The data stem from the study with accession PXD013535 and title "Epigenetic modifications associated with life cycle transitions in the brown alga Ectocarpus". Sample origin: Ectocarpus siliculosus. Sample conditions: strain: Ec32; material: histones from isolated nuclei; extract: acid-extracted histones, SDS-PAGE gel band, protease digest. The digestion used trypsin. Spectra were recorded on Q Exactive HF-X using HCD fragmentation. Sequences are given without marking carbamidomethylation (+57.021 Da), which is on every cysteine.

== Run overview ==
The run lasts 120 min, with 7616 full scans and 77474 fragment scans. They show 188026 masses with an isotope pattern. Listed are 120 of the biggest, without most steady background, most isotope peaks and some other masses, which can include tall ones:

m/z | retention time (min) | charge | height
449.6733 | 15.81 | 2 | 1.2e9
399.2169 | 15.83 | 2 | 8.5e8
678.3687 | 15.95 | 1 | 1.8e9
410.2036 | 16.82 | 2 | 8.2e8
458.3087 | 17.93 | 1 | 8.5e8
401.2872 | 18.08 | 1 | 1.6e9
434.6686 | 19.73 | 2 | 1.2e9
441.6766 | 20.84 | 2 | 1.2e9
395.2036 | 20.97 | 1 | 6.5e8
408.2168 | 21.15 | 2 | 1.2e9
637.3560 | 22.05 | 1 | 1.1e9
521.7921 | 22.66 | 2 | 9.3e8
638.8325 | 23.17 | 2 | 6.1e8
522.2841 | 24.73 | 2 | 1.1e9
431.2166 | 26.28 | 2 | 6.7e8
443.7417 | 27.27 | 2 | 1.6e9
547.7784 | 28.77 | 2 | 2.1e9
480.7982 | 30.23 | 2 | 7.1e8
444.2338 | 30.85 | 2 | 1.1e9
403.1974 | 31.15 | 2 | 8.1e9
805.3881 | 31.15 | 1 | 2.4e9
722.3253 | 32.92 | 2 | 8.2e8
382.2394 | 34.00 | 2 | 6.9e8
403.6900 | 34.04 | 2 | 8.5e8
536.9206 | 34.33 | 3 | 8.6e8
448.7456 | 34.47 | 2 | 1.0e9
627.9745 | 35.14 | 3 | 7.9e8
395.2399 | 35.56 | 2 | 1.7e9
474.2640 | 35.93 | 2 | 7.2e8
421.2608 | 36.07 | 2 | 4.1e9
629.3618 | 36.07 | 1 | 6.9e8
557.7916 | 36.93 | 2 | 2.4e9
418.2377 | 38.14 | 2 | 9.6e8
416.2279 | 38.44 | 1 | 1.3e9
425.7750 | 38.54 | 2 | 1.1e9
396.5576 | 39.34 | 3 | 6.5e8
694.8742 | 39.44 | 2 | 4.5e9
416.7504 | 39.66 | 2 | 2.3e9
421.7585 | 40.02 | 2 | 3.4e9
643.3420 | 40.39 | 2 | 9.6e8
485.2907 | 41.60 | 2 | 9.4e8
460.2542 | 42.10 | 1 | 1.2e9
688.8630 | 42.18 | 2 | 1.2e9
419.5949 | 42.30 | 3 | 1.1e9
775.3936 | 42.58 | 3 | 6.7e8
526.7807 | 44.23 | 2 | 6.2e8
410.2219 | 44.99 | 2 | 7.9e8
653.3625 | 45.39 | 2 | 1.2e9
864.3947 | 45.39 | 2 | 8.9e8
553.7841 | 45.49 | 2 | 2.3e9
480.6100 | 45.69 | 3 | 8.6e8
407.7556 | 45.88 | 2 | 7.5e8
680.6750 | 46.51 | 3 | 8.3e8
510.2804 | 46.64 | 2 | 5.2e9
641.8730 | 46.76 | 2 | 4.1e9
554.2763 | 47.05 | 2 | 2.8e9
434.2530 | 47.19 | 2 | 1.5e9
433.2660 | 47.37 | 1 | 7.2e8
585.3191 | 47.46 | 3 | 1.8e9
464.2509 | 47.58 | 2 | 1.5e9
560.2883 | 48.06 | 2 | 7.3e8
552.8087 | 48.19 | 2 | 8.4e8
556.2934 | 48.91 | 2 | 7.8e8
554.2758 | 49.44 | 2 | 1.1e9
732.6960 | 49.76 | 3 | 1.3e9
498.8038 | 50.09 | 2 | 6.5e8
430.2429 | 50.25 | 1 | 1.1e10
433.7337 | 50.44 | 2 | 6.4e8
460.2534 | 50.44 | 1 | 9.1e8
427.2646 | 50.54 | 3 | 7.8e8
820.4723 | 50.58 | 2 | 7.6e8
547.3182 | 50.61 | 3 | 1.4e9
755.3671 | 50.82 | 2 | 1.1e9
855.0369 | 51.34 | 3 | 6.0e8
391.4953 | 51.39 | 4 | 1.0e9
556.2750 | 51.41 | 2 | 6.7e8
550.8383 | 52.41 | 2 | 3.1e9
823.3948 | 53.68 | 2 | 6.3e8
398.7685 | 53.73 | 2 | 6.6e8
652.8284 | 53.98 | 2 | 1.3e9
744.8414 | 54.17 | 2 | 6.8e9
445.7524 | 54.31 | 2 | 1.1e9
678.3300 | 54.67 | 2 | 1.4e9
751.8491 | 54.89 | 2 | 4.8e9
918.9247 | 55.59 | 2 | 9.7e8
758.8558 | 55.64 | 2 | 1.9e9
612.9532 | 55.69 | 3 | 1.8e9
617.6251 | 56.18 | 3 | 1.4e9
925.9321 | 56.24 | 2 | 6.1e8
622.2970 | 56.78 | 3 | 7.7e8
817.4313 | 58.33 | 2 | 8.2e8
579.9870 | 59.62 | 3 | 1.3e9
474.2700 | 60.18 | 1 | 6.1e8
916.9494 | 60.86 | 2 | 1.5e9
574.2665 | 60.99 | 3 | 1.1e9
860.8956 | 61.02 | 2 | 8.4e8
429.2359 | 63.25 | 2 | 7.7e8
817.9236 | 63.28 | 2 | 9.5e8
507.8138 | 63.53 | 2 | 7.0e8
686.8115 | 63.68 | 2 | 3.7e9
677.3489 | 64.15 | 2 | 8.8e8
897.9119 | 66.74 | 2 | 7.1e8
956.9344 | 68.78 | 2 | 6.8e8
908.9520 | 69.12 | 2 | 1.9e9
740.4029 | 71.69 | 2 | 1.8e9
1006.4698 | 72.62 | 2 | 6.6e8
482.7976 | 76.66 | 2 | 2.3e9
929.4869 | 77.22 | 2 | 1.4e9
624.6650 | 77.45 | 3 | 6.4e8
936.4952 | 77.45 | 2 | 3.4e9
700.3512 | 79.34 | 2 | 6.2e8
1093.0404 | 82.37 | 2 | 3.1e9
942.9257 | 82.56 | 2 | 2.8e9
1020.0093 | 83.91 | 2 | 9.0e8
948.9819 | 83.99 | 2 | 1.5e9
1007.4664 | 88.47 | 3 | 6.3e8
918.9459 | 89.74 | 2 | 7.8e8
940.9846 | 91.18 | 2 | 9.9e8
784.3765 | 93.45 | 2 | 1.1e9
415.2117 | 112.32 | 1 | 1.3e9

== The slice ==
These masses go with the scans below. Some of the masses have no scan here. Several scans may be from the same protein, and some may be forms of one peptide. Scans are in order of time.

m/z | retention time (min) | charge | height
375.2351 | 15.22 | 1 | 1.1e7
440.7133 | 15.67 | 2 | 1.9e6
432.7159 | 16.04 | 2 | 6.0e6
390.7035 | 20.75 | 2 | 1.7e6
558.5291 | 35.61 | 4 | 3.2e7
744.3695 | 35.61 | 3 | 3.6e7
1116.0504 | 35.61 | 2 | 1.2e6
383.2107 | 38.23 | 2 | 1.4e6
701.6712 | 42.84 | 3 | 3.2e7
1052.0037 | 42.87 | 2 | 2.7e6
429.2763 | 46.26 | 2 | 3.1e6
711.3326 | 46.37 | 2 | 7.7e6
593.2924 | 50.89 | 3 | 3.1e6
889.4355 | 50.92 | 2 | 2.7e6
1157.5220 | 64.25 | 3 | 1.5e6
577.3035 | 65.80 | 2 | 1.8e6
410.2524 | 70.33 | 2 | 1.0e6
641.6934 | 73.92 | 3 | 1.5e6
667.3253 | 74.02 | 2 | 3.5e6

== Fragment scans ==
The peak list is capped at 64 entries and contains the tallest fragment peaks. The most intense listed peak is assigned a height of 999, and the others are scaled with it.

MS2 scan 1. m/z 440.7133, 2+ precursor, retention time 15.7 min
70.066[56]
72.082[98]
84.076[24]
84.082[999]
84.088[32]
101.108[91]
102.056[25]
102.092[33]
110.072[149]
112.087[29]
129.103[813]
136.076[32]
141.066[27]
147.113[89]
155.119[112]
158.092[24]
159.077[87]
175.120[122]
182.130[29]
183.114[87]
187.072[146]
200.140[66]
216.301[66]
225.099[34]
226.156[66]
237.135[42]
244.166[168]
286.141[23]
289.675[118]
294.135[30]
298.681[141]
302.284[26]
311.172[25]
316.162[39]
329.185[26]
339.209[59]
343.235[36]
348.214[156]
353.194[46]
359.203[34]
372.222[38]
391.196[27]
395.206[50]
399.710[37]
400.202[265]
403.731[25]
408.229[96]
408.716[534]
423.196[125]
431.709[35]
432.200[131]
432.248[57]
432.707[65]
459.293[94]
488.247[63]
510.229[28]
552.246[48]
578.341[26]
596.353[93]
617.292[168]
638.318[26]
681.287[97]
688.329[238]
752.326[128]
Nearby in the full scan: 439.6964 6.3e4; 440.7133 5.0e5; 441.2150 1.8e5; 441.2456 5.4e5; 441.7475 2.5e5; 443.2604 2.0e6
Potential peptides:
1) KAEETM[Oxidation]R [confident]
Fragment assignments: 84.082 (K-NH3 immonium); 408.716 (precursor-CH4SO(2+)); 688.329 (y6-CH4SO); 617.292 (y5-CH4SO); 432.200 (precursor-NH3(2+)); 752.326 (y6); 175.120 (y1); 681.287 (y5); 101.108 (a1); 183.114 (b2-NH3); 200.140 (b2); 488.247 (y4-CH4SO); 552.246 (y4); 431.709 (precursor-H2O(2+)); 359.203 (y3-CH4SO); 182.130 (b2-H2O); 112.087 (R-NH3 immonium); 329.185 (b3); 102.056 (E immonium); 311.172 (b3-H2O); 158.092 (y1-NH3)

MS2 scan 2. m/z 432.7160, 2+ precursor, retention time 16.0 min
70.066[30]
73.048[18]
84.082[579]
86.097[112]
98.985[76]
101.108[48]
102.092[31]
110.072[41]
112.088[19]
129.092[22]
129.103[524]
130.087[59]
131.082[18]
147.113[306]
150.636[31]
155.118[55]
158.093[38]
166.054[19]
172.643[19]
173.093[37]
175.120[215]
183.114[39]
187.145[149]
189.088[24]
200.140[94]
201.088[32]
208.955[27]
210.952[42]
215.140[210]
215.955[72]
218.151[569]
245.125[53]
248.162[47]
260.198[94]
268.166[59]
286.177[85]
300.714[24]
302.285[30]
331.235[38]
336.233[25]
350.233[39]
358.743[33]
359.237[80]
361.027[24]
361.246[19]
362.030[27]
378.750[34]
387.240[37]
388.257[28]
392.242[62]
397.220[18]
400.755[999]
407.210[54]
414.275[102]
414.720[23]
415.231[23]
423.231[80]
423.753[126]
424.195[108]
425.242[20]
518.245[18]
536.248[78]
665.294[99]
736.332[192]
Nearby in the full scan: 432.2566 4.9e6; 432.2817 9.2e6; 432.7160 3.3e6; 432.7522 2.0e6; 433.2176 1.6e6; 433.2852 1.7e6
Against scan 1, this peptide measures about 15.99 Da lighter. Recurring here: that scan's b2 and y1. Shifted by that mass: that scan's y4 to 536.248, y5 to 665.294, y6 to 736.332.
Potential peptides:
1) KAEETMR [confident]
Fragment assignments: 84.082 (K-NH3 immonium); 175.120 (y1); 736.332 (y6); 665.294 (y5); 200.140 (b2); 536.248 (y4); 407.210 (y3); 101.108 (a1); 183.114 (b2-NH3); 158.093 (y1-NH3); 112.088 (R-NH3 immonium); 518.245 (y4-H2O)

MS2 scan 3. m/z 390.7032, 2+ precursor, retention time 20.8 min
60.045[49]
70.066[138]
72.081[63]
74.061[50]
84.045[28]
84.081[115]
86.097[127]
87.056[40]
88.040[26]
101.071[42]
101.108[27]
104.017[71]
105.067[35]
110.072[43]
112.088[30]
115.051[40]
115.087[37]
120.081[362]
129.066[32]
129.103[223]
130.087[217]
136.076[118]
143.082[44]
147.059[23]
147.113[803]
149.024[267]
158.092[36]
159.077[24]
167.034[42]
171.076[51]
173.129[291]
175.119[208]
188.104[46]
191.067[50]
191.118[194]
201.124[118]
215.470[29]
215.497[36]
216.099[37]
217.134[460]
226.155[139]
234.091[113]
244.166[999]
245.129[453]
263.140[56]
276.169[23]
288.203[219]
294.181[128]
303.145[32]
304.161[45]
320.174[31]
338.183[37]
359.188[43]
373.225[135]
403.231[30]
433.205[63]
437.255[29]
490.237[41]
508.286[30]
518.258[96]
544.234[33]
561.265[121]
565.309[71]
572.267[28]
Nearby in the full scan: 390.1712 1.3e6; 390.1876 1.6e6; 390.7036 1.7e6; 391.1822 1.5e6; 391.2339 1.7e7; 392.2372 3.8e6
Potential peptides:
1) NTGAVYR [leaning]
Fragment assignments: 245.129 (a3); 175.119 (y1); 136.076 (Y immonium); 565.309 (y5); 72.081 (V immonium); 74.061 (T immonium); 188.104 (a2); 87.056 (a1); 216.099 (b2); 338.183 (y2); 158.092 (y1-NH3); 320.174 (y2-H2O); 112.088 (R-NH3 immonium); 508.286 (y4); 437.255 (y3)

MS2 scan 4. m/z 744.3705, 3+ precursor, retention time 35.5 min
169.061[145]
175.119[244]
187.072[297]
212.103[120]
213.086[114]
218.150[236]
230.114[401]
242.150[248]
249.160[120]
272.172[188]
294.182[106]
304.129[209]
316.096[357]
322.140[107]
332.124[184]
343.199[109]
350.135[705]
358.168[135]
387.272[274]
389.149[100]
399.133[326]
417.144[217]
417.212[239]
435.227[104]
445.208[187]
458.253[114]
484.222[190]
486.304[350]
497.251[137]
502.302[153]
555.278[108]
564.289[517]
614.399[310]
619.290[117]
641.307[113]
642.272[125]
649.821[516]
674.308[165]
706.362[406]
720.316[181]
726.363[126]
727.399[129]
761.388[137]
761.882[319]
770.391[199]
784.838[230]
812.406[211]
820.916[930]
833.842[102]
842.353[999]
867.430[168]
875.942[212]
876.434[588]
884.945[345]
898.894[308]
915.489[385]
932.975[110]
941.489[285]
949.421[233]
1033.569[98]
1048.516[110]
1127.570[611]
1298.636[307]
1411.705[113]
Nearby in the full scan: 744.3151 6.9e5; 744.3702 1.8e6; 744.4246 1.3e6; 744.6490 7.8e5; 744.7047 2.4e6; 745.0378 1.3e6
Potential peptides:
1) EGYLQTQIGNPDGEDKPNKK [confident]
Fragment assignments: 820.916 (y15(2+)); 350.135 (b3); 1127.570 (y10); 876.434 (y16-NH3(2+)); 564.289 (y10(2+)); 649.821 (y12(2+)); 706.362 (y13(2+)); 230.114 (QT internal); 915.489 (y8); 486.304 (y4); 884.945 (y16(2+)); 761.882 (y14-NH3(2+)); 614.399 (y5); 1298.636 (y12); 187.072 (b2); 941.489 (y17(2+)); 242.150 (LQ internal); 875.942 (y16-H2O(2+)); 812.406 (y15-NH3(2+)); 770.391 (y14(2+)); 445.208 (b4-H2O); 332.124 (b3-H2O); 169.061 (b2-H2O); 761.388 (y14-H2O(2+)); 642.272 (PDGEDK internal); 212.103 (NP internal); 458.253 (y8(2+)); 213.086 (PD internal); 641.307 (y12-NH3(2+)); 932.975 (y17-NH3(2+)); 343.199 (LQT internal); 555.278 (y10-H2O(2+)); 322.140 (a3)

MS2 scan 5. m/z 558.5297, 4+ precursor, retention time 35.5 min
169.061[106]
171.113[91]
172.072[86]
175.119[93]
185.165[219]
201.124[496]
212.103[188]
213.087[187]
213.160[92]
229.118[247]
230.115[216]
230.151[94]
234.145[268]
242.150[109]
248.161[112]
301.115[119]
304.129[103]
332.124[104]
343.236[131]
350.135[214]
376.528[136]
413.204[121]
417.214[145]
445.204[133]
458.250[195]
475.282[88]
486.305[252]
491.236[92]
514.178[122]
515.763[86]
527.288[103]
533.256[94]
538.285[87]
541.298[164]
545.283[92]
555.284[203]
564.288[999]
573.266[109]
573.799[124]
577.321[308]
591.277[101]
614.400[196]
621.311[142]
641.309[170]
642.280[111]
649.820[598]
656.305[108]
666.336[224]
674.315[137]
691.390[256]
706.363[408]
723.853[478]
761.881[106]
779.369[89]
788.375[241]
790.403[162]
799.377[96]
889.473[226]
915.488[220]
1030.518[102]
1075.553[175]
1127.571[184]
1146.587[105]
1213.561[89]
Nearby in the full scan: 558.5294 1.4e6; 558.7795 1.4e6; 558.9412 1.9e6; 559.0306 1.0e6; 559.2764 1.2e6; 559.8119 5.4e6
The same neutral mass as scan 4, in a different charge state and at about the same time. Recurring here: that scan's y4, y5, y8, y8(2+), y10, y10(2+), y12(2+) and y13(2+).
Potential peptides:
1) EGYLQTQIGNPDGEDKPNKK [confident]
Fragment assignments: 564.288 (y10(2+)); 649.820 (y12(2+)); 706.363 (y13(2+)); 486.305 (y4); 915.488 (y8); 230.115 (QT internal); 350.135 (b3); 555.284 (y10-H2O(2+)); 614.400 (y5); 458.250 (y8(2+)); 212.103 (NP internal); 213.087 (PD internal); 1127.571 (y10); 641.309 (y12-NH3(2+)); 621.311 (y11(2+)); 674.315 (b6-H2O); 376.528 (y10(3+)); 445.204 (b4-H2O); 514.178 (PDGED internal); 242.150 (LQ internal); 573.266 (b5-H2O); 169.061 (b2-H2O); 761.881 (y14-NH3(2+)); 332.124 (b3-H2O); 1030.518 (y9); 591.277 (b5); 171.113 (IG internal); 172.072 (GN internal); 515.763 (y9(2+))

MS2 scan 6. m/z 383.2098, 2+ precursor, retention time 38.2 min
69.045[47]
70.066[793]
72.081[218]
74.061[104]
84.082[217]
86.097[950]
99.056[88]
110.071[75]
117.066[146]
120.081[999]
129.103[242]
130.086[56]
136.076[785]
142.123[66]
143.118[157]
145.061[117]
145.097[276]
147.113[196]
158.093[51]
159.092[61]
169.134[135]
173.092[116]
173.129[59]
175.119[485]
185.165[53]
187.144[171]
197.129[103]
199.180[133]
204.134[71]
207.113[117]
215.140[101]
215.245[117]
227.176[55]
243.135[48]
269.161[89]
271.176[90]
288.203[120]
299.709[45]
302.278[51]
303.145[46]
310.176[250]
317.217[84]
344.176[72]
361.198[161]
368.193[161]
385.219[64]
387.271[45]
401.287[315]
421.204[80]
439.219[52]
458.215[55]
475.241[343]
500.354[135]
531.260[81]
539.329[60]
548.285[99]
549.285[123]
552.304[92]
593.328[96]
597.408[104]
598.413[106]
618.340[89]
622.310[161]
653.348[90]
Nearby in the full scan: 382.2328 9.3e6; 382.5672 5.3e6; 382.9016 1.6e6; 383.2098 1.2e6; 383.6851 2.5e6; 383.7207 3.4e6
Potential peptides:
1) TAFELGK [fairly confident]
Fragment assignments: 120.081 (F immonium); 86.097 (L/I immonium); 145.097 (a2); 129.103 (y1-H2O); 84.082 (K-NH3 immonium); 147.113 (y1); 173.092 (b2); 74.061 (a1); 593.328 (y5); 317.217 (y3); 204.134 (y2); 130.086 (y1-NH3)
Further peaks fit a co-eluting peptide: KAANYPVLIR, 3+, precursor 382.23. Ions: 175.119 (y1); 271.176 (b3); 288.203 (y2); 385.219 (b4); 401.287 (y3); 500.354 (y4); 548.285 (b5); 597.408 (y5)

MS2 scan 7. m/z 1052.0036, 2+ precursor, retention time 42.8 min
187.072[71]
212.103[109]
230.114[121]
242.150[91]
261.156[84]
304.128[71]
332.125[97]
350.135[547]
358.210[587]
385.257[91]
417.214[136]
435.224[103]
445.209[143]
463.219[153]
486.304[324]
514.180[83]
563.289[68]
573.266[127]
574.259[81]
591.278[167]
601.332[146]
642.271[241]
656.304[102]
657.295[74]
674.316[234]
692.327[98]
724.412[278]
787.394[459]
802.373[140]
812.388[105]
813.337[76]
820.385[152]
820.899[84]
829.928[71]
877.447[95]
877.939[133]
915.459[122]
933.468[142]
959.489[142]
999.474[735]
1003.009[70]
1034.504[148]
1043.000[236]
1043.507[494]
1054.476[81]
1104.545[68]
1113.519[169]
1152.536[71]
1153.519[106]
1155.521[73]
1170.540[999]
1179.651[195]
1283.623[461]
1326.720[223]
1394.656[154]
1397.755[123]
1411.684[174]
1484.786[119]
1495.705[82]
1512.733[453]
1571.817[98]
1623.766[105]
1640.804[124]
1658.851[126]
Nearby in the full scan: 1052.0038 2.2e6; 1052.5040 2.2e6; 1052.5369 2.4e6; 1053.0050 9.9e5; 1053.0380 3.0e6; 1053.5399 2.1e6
Against scan 4, the neutral mass is about 128.10 Da lighter. Shared peaks include that scan's b2 and b3. Moved by the same mass: scan 4's y4 to 358.210 (y3 here), y5 to 486.304 (y4 here), y8 to 787.394 (y7 here), y10 to 999.474 (y9 here), y12 to 1170.540 (y11 here).
Potential peptides:
1) EGYLQTQIGNPDGEDKPNK [confident]
Fragment assignments: 1170.540 (y11); 999.474 (y9); 358.210 (y3); 350.135 (b3); 1043.507 (precursor-H2O(2+) isotope); 1283.623 (y12); 787.394 (y7); 1512.733 (y14); 486.304 (y4); 642.271 (PDGEDK internal); 1043.000 (precursor-H2O(2+)); 674.316 (b6-H2O); 1411.684 (y13); 1113.519 (y10); 591.278 (b5); 1394.656 (y13-NH3); 463.219 (b4); 820.385 (b7); 601.332 (y5); 445.209 (b4-H2O); 933.468 (b8); 802.373 (b7-H2O); 573.266 (b5-H2O); 1640.804 (y15); 915.459 (b8-H2O); 230.114 (QT internal); 212.103 (NP internal); 1153.519 (y11-NH3); 1623.766 (y15-NH3); 812.388 (y15-NH3(2+)); 435.224 (a4); 692.327 (b6); 332.125 (b3-H2O); 877.447 (y16(2+)); 242.150 (LQ internal); 261.156 (y2); 820.899 (y15(2+)); 514.180 (PDGED internal); 1495.705 (y14-NH3); 187.072 (b2); 1152.536 (y11-H2O)
Further peaks fit a co-eluting peptide: VSTSASSSAFEPTKGPNAPLR, 2+, precursor 1052.54. Ions: 385.257 (y3); 724.412 (y7); 1054.476 (b11); 1179.651 (y11); 1326.720 (y12); 1397.755 (y13); 1484.786 (y14); 1571.817 (y15); 1658.851 (y16)

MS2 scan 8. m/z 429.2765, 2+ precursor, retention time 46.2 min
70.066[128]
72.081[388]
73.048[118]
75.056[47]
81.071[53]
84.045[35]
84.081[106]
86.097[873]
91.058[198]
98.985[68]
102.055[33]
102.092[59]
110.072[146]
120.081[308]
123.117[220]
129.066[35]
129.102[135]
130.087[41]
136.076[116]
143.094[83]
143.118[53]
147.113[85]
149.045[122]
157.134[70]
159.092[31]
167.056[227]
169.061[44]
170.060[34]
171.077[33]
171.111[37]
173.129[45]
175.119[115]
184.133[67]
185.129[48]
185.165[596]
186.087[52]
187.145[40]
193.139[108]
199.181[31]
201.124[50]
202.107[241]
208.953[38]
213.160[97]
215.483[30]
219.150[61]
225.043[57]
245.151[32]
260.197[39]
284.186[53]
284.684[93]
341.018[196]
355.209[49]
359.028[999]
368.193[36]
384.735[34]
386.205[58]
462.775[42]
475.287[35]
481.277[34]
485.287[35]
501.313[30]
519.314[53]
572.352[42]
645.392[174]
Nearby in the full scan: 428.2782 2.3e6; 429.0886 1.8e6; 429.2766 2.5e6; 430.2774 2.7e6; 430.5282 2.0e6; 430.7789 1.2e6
Potential peptides:
1) VIGINTLK [confident]
Fragment assignments: 86.097 (L/I immonium); 185.165 (a2); 72.081 (V immonium); 645.392 (y6); 129.102 (y1-H2O); 84.081 (K-NH3 immonium); 213.160 (b2); 147.113 (y1); 386.205 (GINT internal); 130.087 (y1-NH3); 260.197 (y2); 475.287 (y4)

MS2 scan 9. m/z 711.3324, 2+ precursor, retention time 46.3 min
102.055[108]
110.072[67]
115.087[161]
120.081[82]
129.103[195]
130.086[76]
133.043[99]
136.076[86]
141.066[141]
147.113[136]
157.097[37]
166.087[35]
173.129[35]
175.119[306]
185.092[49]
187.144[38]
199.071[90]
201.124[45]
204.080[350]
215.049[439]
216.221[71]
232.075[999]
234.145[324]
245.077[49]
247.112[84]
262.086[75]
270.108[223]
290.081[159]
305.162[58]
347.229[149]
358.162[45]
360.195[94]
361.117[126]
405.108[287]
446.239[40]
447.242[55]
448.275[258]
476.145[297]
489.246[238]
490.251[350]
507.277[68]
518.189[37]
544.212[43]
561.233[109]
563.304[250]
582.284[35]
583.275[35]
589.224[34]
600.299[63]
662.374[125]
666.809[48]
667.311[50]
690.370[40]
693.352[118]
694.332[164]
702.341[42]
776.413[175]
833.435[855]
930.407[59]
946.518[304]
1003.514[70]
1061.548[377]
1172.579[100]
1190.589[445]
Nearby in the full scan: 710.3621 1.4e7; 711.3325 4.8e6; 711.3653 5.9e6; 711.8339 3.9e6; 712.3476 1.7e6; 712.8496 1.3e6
Potential peptides:
1) ACEDLGNVDTLSK [confident]
Fragment assignments: 232.075 (b2); 833.435 (y8); 1190.589 (y11); 1061.548 (y10); 204.080 (a2); 234.145 (y2); 946.518 (y9); 476.145 (b4); 405.108 (CED internal); 448.275 (y4); 563.304 (y5); 129.103 (y1-H2O); 776.413 (y7); 290.081 (CE internal); 347.229 (y3); 147.113 (y1); 361.117 (b3); 662.374 (y6); 561.233 (a5); 102.055 (E immonium); 1172.579 (y11-H2O); 133.043 (C(cam) immonium); 130.086 (y1-NH3); 262.086 (CE-CO internal); 667.311 (y12-H2O(2+) isotope); 245.077 (ED internal); 666.809 (y12-H2O(2+)); 358.162 (EDL internal); 201.124 (LS internal); 518.189 (CEDL internal); 173.129 (LS-CO internal); 589.224 (b5)

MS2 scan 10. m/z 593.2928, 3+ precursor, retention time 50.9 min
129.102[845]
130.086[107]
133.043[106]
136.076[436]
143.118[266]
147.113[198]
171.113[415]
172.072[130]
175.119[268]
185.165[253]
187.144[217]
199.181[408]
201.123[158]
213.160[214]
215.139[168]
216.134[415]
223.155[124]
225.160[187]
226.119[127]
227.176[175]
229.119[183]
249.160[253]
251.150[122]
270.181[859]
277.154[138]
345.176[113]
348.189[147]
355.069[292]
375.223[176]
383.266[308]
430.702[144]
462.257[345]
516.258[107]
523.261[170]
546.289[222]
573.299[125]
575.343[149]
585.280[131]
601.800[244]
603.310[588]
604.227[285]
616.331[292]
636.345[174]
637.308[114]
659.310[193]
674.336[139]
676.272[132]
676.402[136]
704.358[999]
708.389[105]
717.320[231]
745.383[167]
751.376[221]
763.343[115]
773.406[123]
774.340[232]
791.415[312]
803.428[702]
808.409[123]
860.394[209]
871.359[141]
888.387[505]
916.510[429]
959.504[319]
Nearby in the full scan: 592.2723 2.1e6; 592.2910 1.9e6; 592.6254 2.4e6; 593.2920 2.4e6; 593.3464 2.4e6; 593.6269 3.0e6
Potential peptides:
1) KACEDLGNVDTLSKEV [fairly confident]
Fragment assignments: 888.387 (b8); 462.257 (y4); 791.415 (y7); 774.340 (b7); 717.320 (b6); 860.394 (a8); 229.119 (y2-H2O); 375.223 (y3); 575.343 (y5); 871.359 (b8-NH3); 773.406 (y7-H2O); 133.043 (C(cam) immonium)

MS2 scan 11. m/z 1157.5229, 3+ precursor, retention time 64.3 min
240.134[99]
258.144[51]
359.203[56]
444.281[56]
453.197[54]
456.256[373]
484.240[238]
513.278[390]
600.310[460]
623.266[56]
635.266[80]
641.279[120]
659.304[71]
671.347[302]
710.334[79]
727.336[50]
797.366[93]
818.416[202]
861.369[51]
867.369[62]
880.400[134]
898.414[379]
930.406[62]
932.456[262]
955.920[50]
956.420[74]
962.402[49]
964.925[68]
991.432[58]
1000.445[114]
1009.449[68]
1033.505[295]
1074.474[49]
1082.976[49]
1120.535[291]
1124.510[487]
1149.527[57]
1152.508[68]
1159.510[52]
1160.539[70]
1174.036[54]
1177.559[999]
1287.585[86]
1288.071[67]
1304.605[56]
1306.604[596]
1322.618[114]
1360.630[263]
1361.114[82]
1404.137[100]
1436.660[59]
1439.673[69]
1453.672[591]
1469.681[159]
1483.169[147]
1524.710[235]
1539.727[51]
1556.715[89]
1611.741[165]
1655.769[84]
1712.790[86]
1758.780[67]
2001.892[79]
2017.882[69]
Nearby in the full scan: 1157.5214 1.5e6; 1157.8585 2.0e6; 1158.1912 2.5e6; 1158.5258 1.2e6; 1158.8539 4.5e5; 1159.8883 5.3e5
Potential peptides:
1) KEPEPESTPEPTFSSDTSAFEGSTNFASGPPSR [confident]
Fragment assignments: 1177.559 (y12); 1306.604 (y13); 1453.672 (y14); 1124.510 (b10); 600.310 (y6); 513.278 (y5); 898.414 (b8); 456.256 (y4); 671.347 (y7); 1033.505 (y10); 1120.535 (y11); 932.456 (y9); 484.240 (b4); 1524.710 (y15); 818.416 (y8); 1611.741 (y16); 1469.681 (b13); 880.400 (b8-H2O); 641.279 (PEPEST internal); 1000.445 (b19-H2O(2+)); 1322.618 (b12); 240.134 (b2-H2O); 797.366 (b7); 1556.715 (b14); 1712.790 (y17); 635.266 (PTFSSD internal); 710.334 (b6); 2001.892 (y20); 659.304 (PEPTFS internal); 1160.539 (y12-NH3); 2017.882 (b19); 964.925 (b18-H2O(2+)); 1009.449 (b19(2+)); 1758.780 (b16); 930.406 (b17(2+)); 359.203 (y3); 1304.605 (b12-H2O); 453.197 (EPEP internal); 1174.036 (y23(2+)); 258.144 (b2); 727.336 (y14(2+)); 1082.976 (b20(2+)); 1074.474 (b20-NH3(2+))

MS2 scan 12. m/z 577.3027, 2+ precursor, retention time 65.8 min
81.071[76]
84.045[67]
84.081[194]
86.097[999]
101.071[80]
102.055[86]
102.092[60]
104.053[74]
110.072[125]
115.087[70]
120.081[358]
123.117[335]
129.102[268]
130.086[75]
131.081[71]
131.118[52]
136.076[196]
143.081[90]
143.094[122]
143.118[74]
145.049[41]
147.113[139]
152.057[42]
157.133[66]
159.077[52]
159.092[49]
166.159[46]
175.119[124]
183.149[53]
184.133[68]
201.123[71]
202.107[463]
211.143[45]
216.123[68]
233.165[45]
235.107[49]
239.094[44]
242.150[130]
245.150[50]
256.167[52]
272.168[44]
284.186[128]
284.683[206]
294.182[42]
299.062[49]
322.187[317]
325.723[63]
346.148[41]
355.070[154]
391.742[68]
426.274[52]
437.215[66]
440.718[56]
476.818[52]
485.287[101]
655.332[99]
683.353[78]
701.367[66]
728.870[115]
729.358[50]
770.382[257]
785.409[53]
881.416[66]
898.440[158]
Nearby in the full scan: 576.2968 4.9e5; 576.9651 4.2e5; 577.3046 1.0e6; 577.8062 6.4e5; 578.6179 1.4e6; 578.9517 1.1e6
Potential peptides:
1) AAIQSFVDFR [confident]
Fragment assignments: 86.097 (L/I immonium); 120.081 (F immonium); 322.187 (y2); 770.382 (y6); 898.440 (y7); 175.119 (y1); 143.081 (b2); 101.071 (Q immonium); 683.353 (y5); 115.087 (a2); 84.045 (Q-NH3 immonium); 437.215 (y3); 881.416 (y7-NH3); 440.718 (y7-H2O(2+)); 256.167 (b3)

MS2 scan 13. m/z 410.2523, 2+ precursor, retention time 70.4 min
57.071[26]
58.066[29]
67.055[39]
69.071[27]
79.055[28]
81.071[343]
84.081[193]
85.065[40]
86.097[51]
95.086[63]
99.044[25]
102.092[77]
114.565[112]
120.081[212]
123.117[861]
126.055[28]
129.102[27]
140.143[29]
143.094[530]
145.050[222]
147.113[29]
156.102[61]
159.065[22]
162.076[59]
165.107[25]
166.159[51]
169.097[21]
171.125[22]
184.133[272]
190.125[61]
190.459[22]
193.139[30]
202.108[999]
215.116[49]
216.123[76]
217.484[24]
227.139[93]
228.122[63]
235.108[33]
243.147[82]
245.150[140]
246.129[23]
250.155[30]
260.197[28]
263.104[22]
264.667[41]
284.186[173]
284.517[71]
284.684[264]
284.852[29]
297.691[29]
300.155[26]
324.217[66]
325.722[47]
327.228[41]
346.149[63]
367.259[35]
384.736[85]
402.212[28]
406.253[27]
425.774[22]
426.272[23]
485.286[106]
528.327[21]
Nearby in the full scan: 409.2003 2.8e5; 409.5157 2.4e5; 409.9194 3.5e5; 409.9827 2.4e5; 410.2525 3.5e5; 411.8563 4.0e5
Potential peptides:
1) FDLALLK [fairly confident]
Fragment assignments: 120.081 (F immonium); 84.081 (K-NH3 immonium); 86.097 (L/I immonium); 235.108 (a2); 147.113 (y1); 260.197 (y2); 129.102 (y1-H2O); 263.104 (b2)

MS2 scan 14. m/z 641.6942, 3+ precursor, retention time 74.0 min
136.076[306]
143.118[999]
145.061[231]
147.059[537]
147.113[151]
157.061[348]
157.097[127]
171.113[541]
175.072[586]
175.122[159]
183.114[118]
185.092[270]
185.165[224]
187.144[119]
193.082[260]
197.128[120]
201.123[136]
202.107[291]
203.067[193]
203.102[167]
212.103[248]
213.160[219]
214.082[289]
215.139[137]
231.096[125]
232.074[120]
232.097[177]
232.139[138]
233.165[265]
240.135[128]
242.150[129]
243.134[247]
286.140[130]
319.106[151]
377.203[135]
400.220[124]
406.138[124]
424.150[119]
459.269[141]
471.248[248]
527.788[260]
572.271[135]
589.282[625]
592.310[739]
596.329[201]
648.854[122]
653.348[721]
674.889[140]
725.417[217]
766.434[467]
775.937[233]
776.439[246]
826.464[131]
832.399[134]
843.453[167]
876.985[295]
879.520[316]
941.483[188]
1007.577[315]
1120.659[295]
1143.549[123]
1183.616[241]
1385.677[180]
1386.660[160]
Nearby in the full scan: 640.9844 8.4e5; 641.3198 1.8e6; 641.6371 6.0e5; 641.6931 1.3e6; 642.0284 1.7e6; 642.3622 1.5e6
Potential peptides:
1) AVTTTTEVLQLIGHQVGR [confident]
Fragment assignments: 143.118 (a2); 653.348 (y6); 171.113 (b2); 766.434 (y7); 879.520 (y8); 1007.577 (y9); 1120.659 (y10); 876.985 (y16(2+)); 776.439 (y14(2+) isotope); 775.937 (y14(2+)); 725.417 (y13(2+)); 596.329 (y5); 175.122 (y1); 459.269 (y4); 674.889 (y12(2+)); 232.139 (y2); 826.464 (y15(2+))

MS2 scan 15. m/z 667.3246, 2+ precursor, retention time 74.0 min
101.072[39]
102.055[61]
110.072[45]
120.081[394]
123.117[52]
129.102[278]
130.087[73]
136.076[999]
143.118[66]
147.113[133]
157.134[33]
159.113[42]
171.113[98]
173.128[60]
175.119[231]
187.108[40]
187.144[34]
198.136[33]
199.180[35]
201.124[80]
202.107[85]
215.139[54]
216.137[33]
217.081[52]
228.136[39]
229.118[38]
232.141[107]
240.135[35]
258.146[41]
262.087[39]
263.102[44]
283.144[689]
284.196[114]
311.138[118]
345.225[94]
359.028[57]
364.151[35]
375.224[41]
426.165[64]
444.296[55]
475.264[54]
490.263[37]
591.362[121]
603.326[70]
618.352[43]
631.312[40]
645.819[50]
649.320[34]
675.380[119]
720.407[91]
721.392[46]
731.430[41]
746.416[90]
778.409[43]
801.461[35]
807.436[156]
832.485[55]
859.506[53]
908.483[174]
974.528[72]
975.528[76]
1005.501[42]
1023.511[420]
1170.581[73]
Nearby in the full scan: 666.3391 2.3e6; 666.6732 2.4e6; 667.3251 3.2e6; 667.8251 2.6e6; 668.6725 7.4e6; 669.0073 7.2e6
Potential peptides:
1) YFDTSEFVLGR [confident]
Fragment assignments: 136.076 (Y immonium); 283.144 (a2); 1023.511 (y9); 120.081 (F immonium); 175.119 (y1); 908.483 (y8); 807.436 (y7); 591.362 (y5); 311.138 (b2); 232.141 (y2); 171.113 (LG internal); 345.225 (y3); 720.407 (y6); 1170.581 (y10); 143.118 (LG-CO internal); 426.165 (b3); 102.055 (E immonium); 444.296 (y4); 217.081 (DT internal); 263.102 (FD internal); 1005.501 (y9-H2O); 364.151 (FDT internal)

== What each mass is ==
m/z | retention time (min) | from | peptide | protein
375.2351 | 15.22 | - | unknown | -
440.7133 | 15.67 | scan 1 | KAEETM[Oxidation]R | fructose-bisphosphate aldolase (D7FJY2)
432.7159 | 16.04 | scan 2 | KAEETMR | fructose-bisphosphate aldolase (D7FJY2)
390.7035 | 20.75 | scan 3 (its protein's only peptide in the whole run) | NTGAVYR (uncertain) | Uncharacterized protein (D8LQ00), if the peptide is right (rests on one peptide)
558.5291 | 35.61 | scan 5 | EGYLQTQIGNPDGEDKPNKK | fructose-bisphosphate aldolase (D7FJY2)
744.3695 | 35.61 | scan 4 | EGYLQTQIGNPDGEDKPNKK | fructose-bisphosphate aldolase (D7FJY2)
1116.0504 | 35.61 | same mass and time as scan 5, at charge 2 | EGYLQTQIGNPDGEDKPNKK | fructose-bisphosphate aldolase (D7FJY2)
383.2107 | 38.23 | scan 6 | TAFELGK | DNA topoisomerase (ATP-hydrolyzing) (D8LPZ0)
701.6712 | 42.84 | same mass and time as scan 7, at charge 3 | EGYLQTQIGNPDGEDKPNK | fructose-bisphosphate aldolase (D7FJY2)
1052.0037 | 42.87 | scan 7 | EGYLQTQIGNPDGEDKPNK | fructose-bisphosphate aldolase (D7FJY2)
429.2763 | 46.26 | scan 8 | VIGINTLK | PDZ domain-containing protein (D7G3E4)
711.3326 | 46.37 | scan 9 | ACEDLGNVDTLSK | fructose-bisphosphate aldolase (D7FJY2)
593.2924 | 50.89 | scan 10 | KACEDLGNVDTLSKEV | fructose-bisphosphate aldolase (D7FJY2)
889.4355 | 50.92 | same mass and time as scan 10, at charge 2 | KACEDLGNVDTLSKEV | fructose-bisphosphate aldolase (D7FJY2)
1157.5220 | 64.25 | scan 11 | KEPEPESTPEPTFSSDTSAFEGSTNFASGPPSR | Tim13
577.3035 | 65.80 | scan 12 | AAIQSFVDFR | DNA topoisomerase (ATP-hydrolyzing) (D8LPZ0)
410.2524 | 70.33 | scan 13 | FDLALLK | PDZ domain-containing protein (D7G3E4)
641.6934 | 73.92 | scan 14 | AVTTTTEVLQLIGHQVGR | PDZ domain-containing protein (D7G3E4)
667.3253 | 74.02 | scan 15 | YFDTSEFVLGR | Tim13

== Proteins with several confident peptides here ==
- Scans 1, 2, 4, 5, 7, 9 and 10: 5 peptides of fructose-bisphosphate aldolase (Esi_0138_0072, D7FJY2). These scans cover residues 265-284, 294-300 and 305-320 of its 320 residues.
- Scans 6 and 12: 2 peptides of DNA topoisomerase (ATP-hydrolyzing) (Esi_0056_0068, D8LPZ0). These scans cover residues 512-521 and 529-535 of its 1031 residues.
- Scans 8, 13 and 14: 3 peptides of PDZ domain-containing protein (Esi_0509_0002, D7G3E4). These scans cover residues 226-232, 325-332 and 412-429 of its 521 residues.
- Scans 11 and 15: 2 peptides of Mitochondrial import inner membrane translocase subunit (Tim13, D7FHL9). These scans cover residues 8-40 and 104-114 of its 125 residues.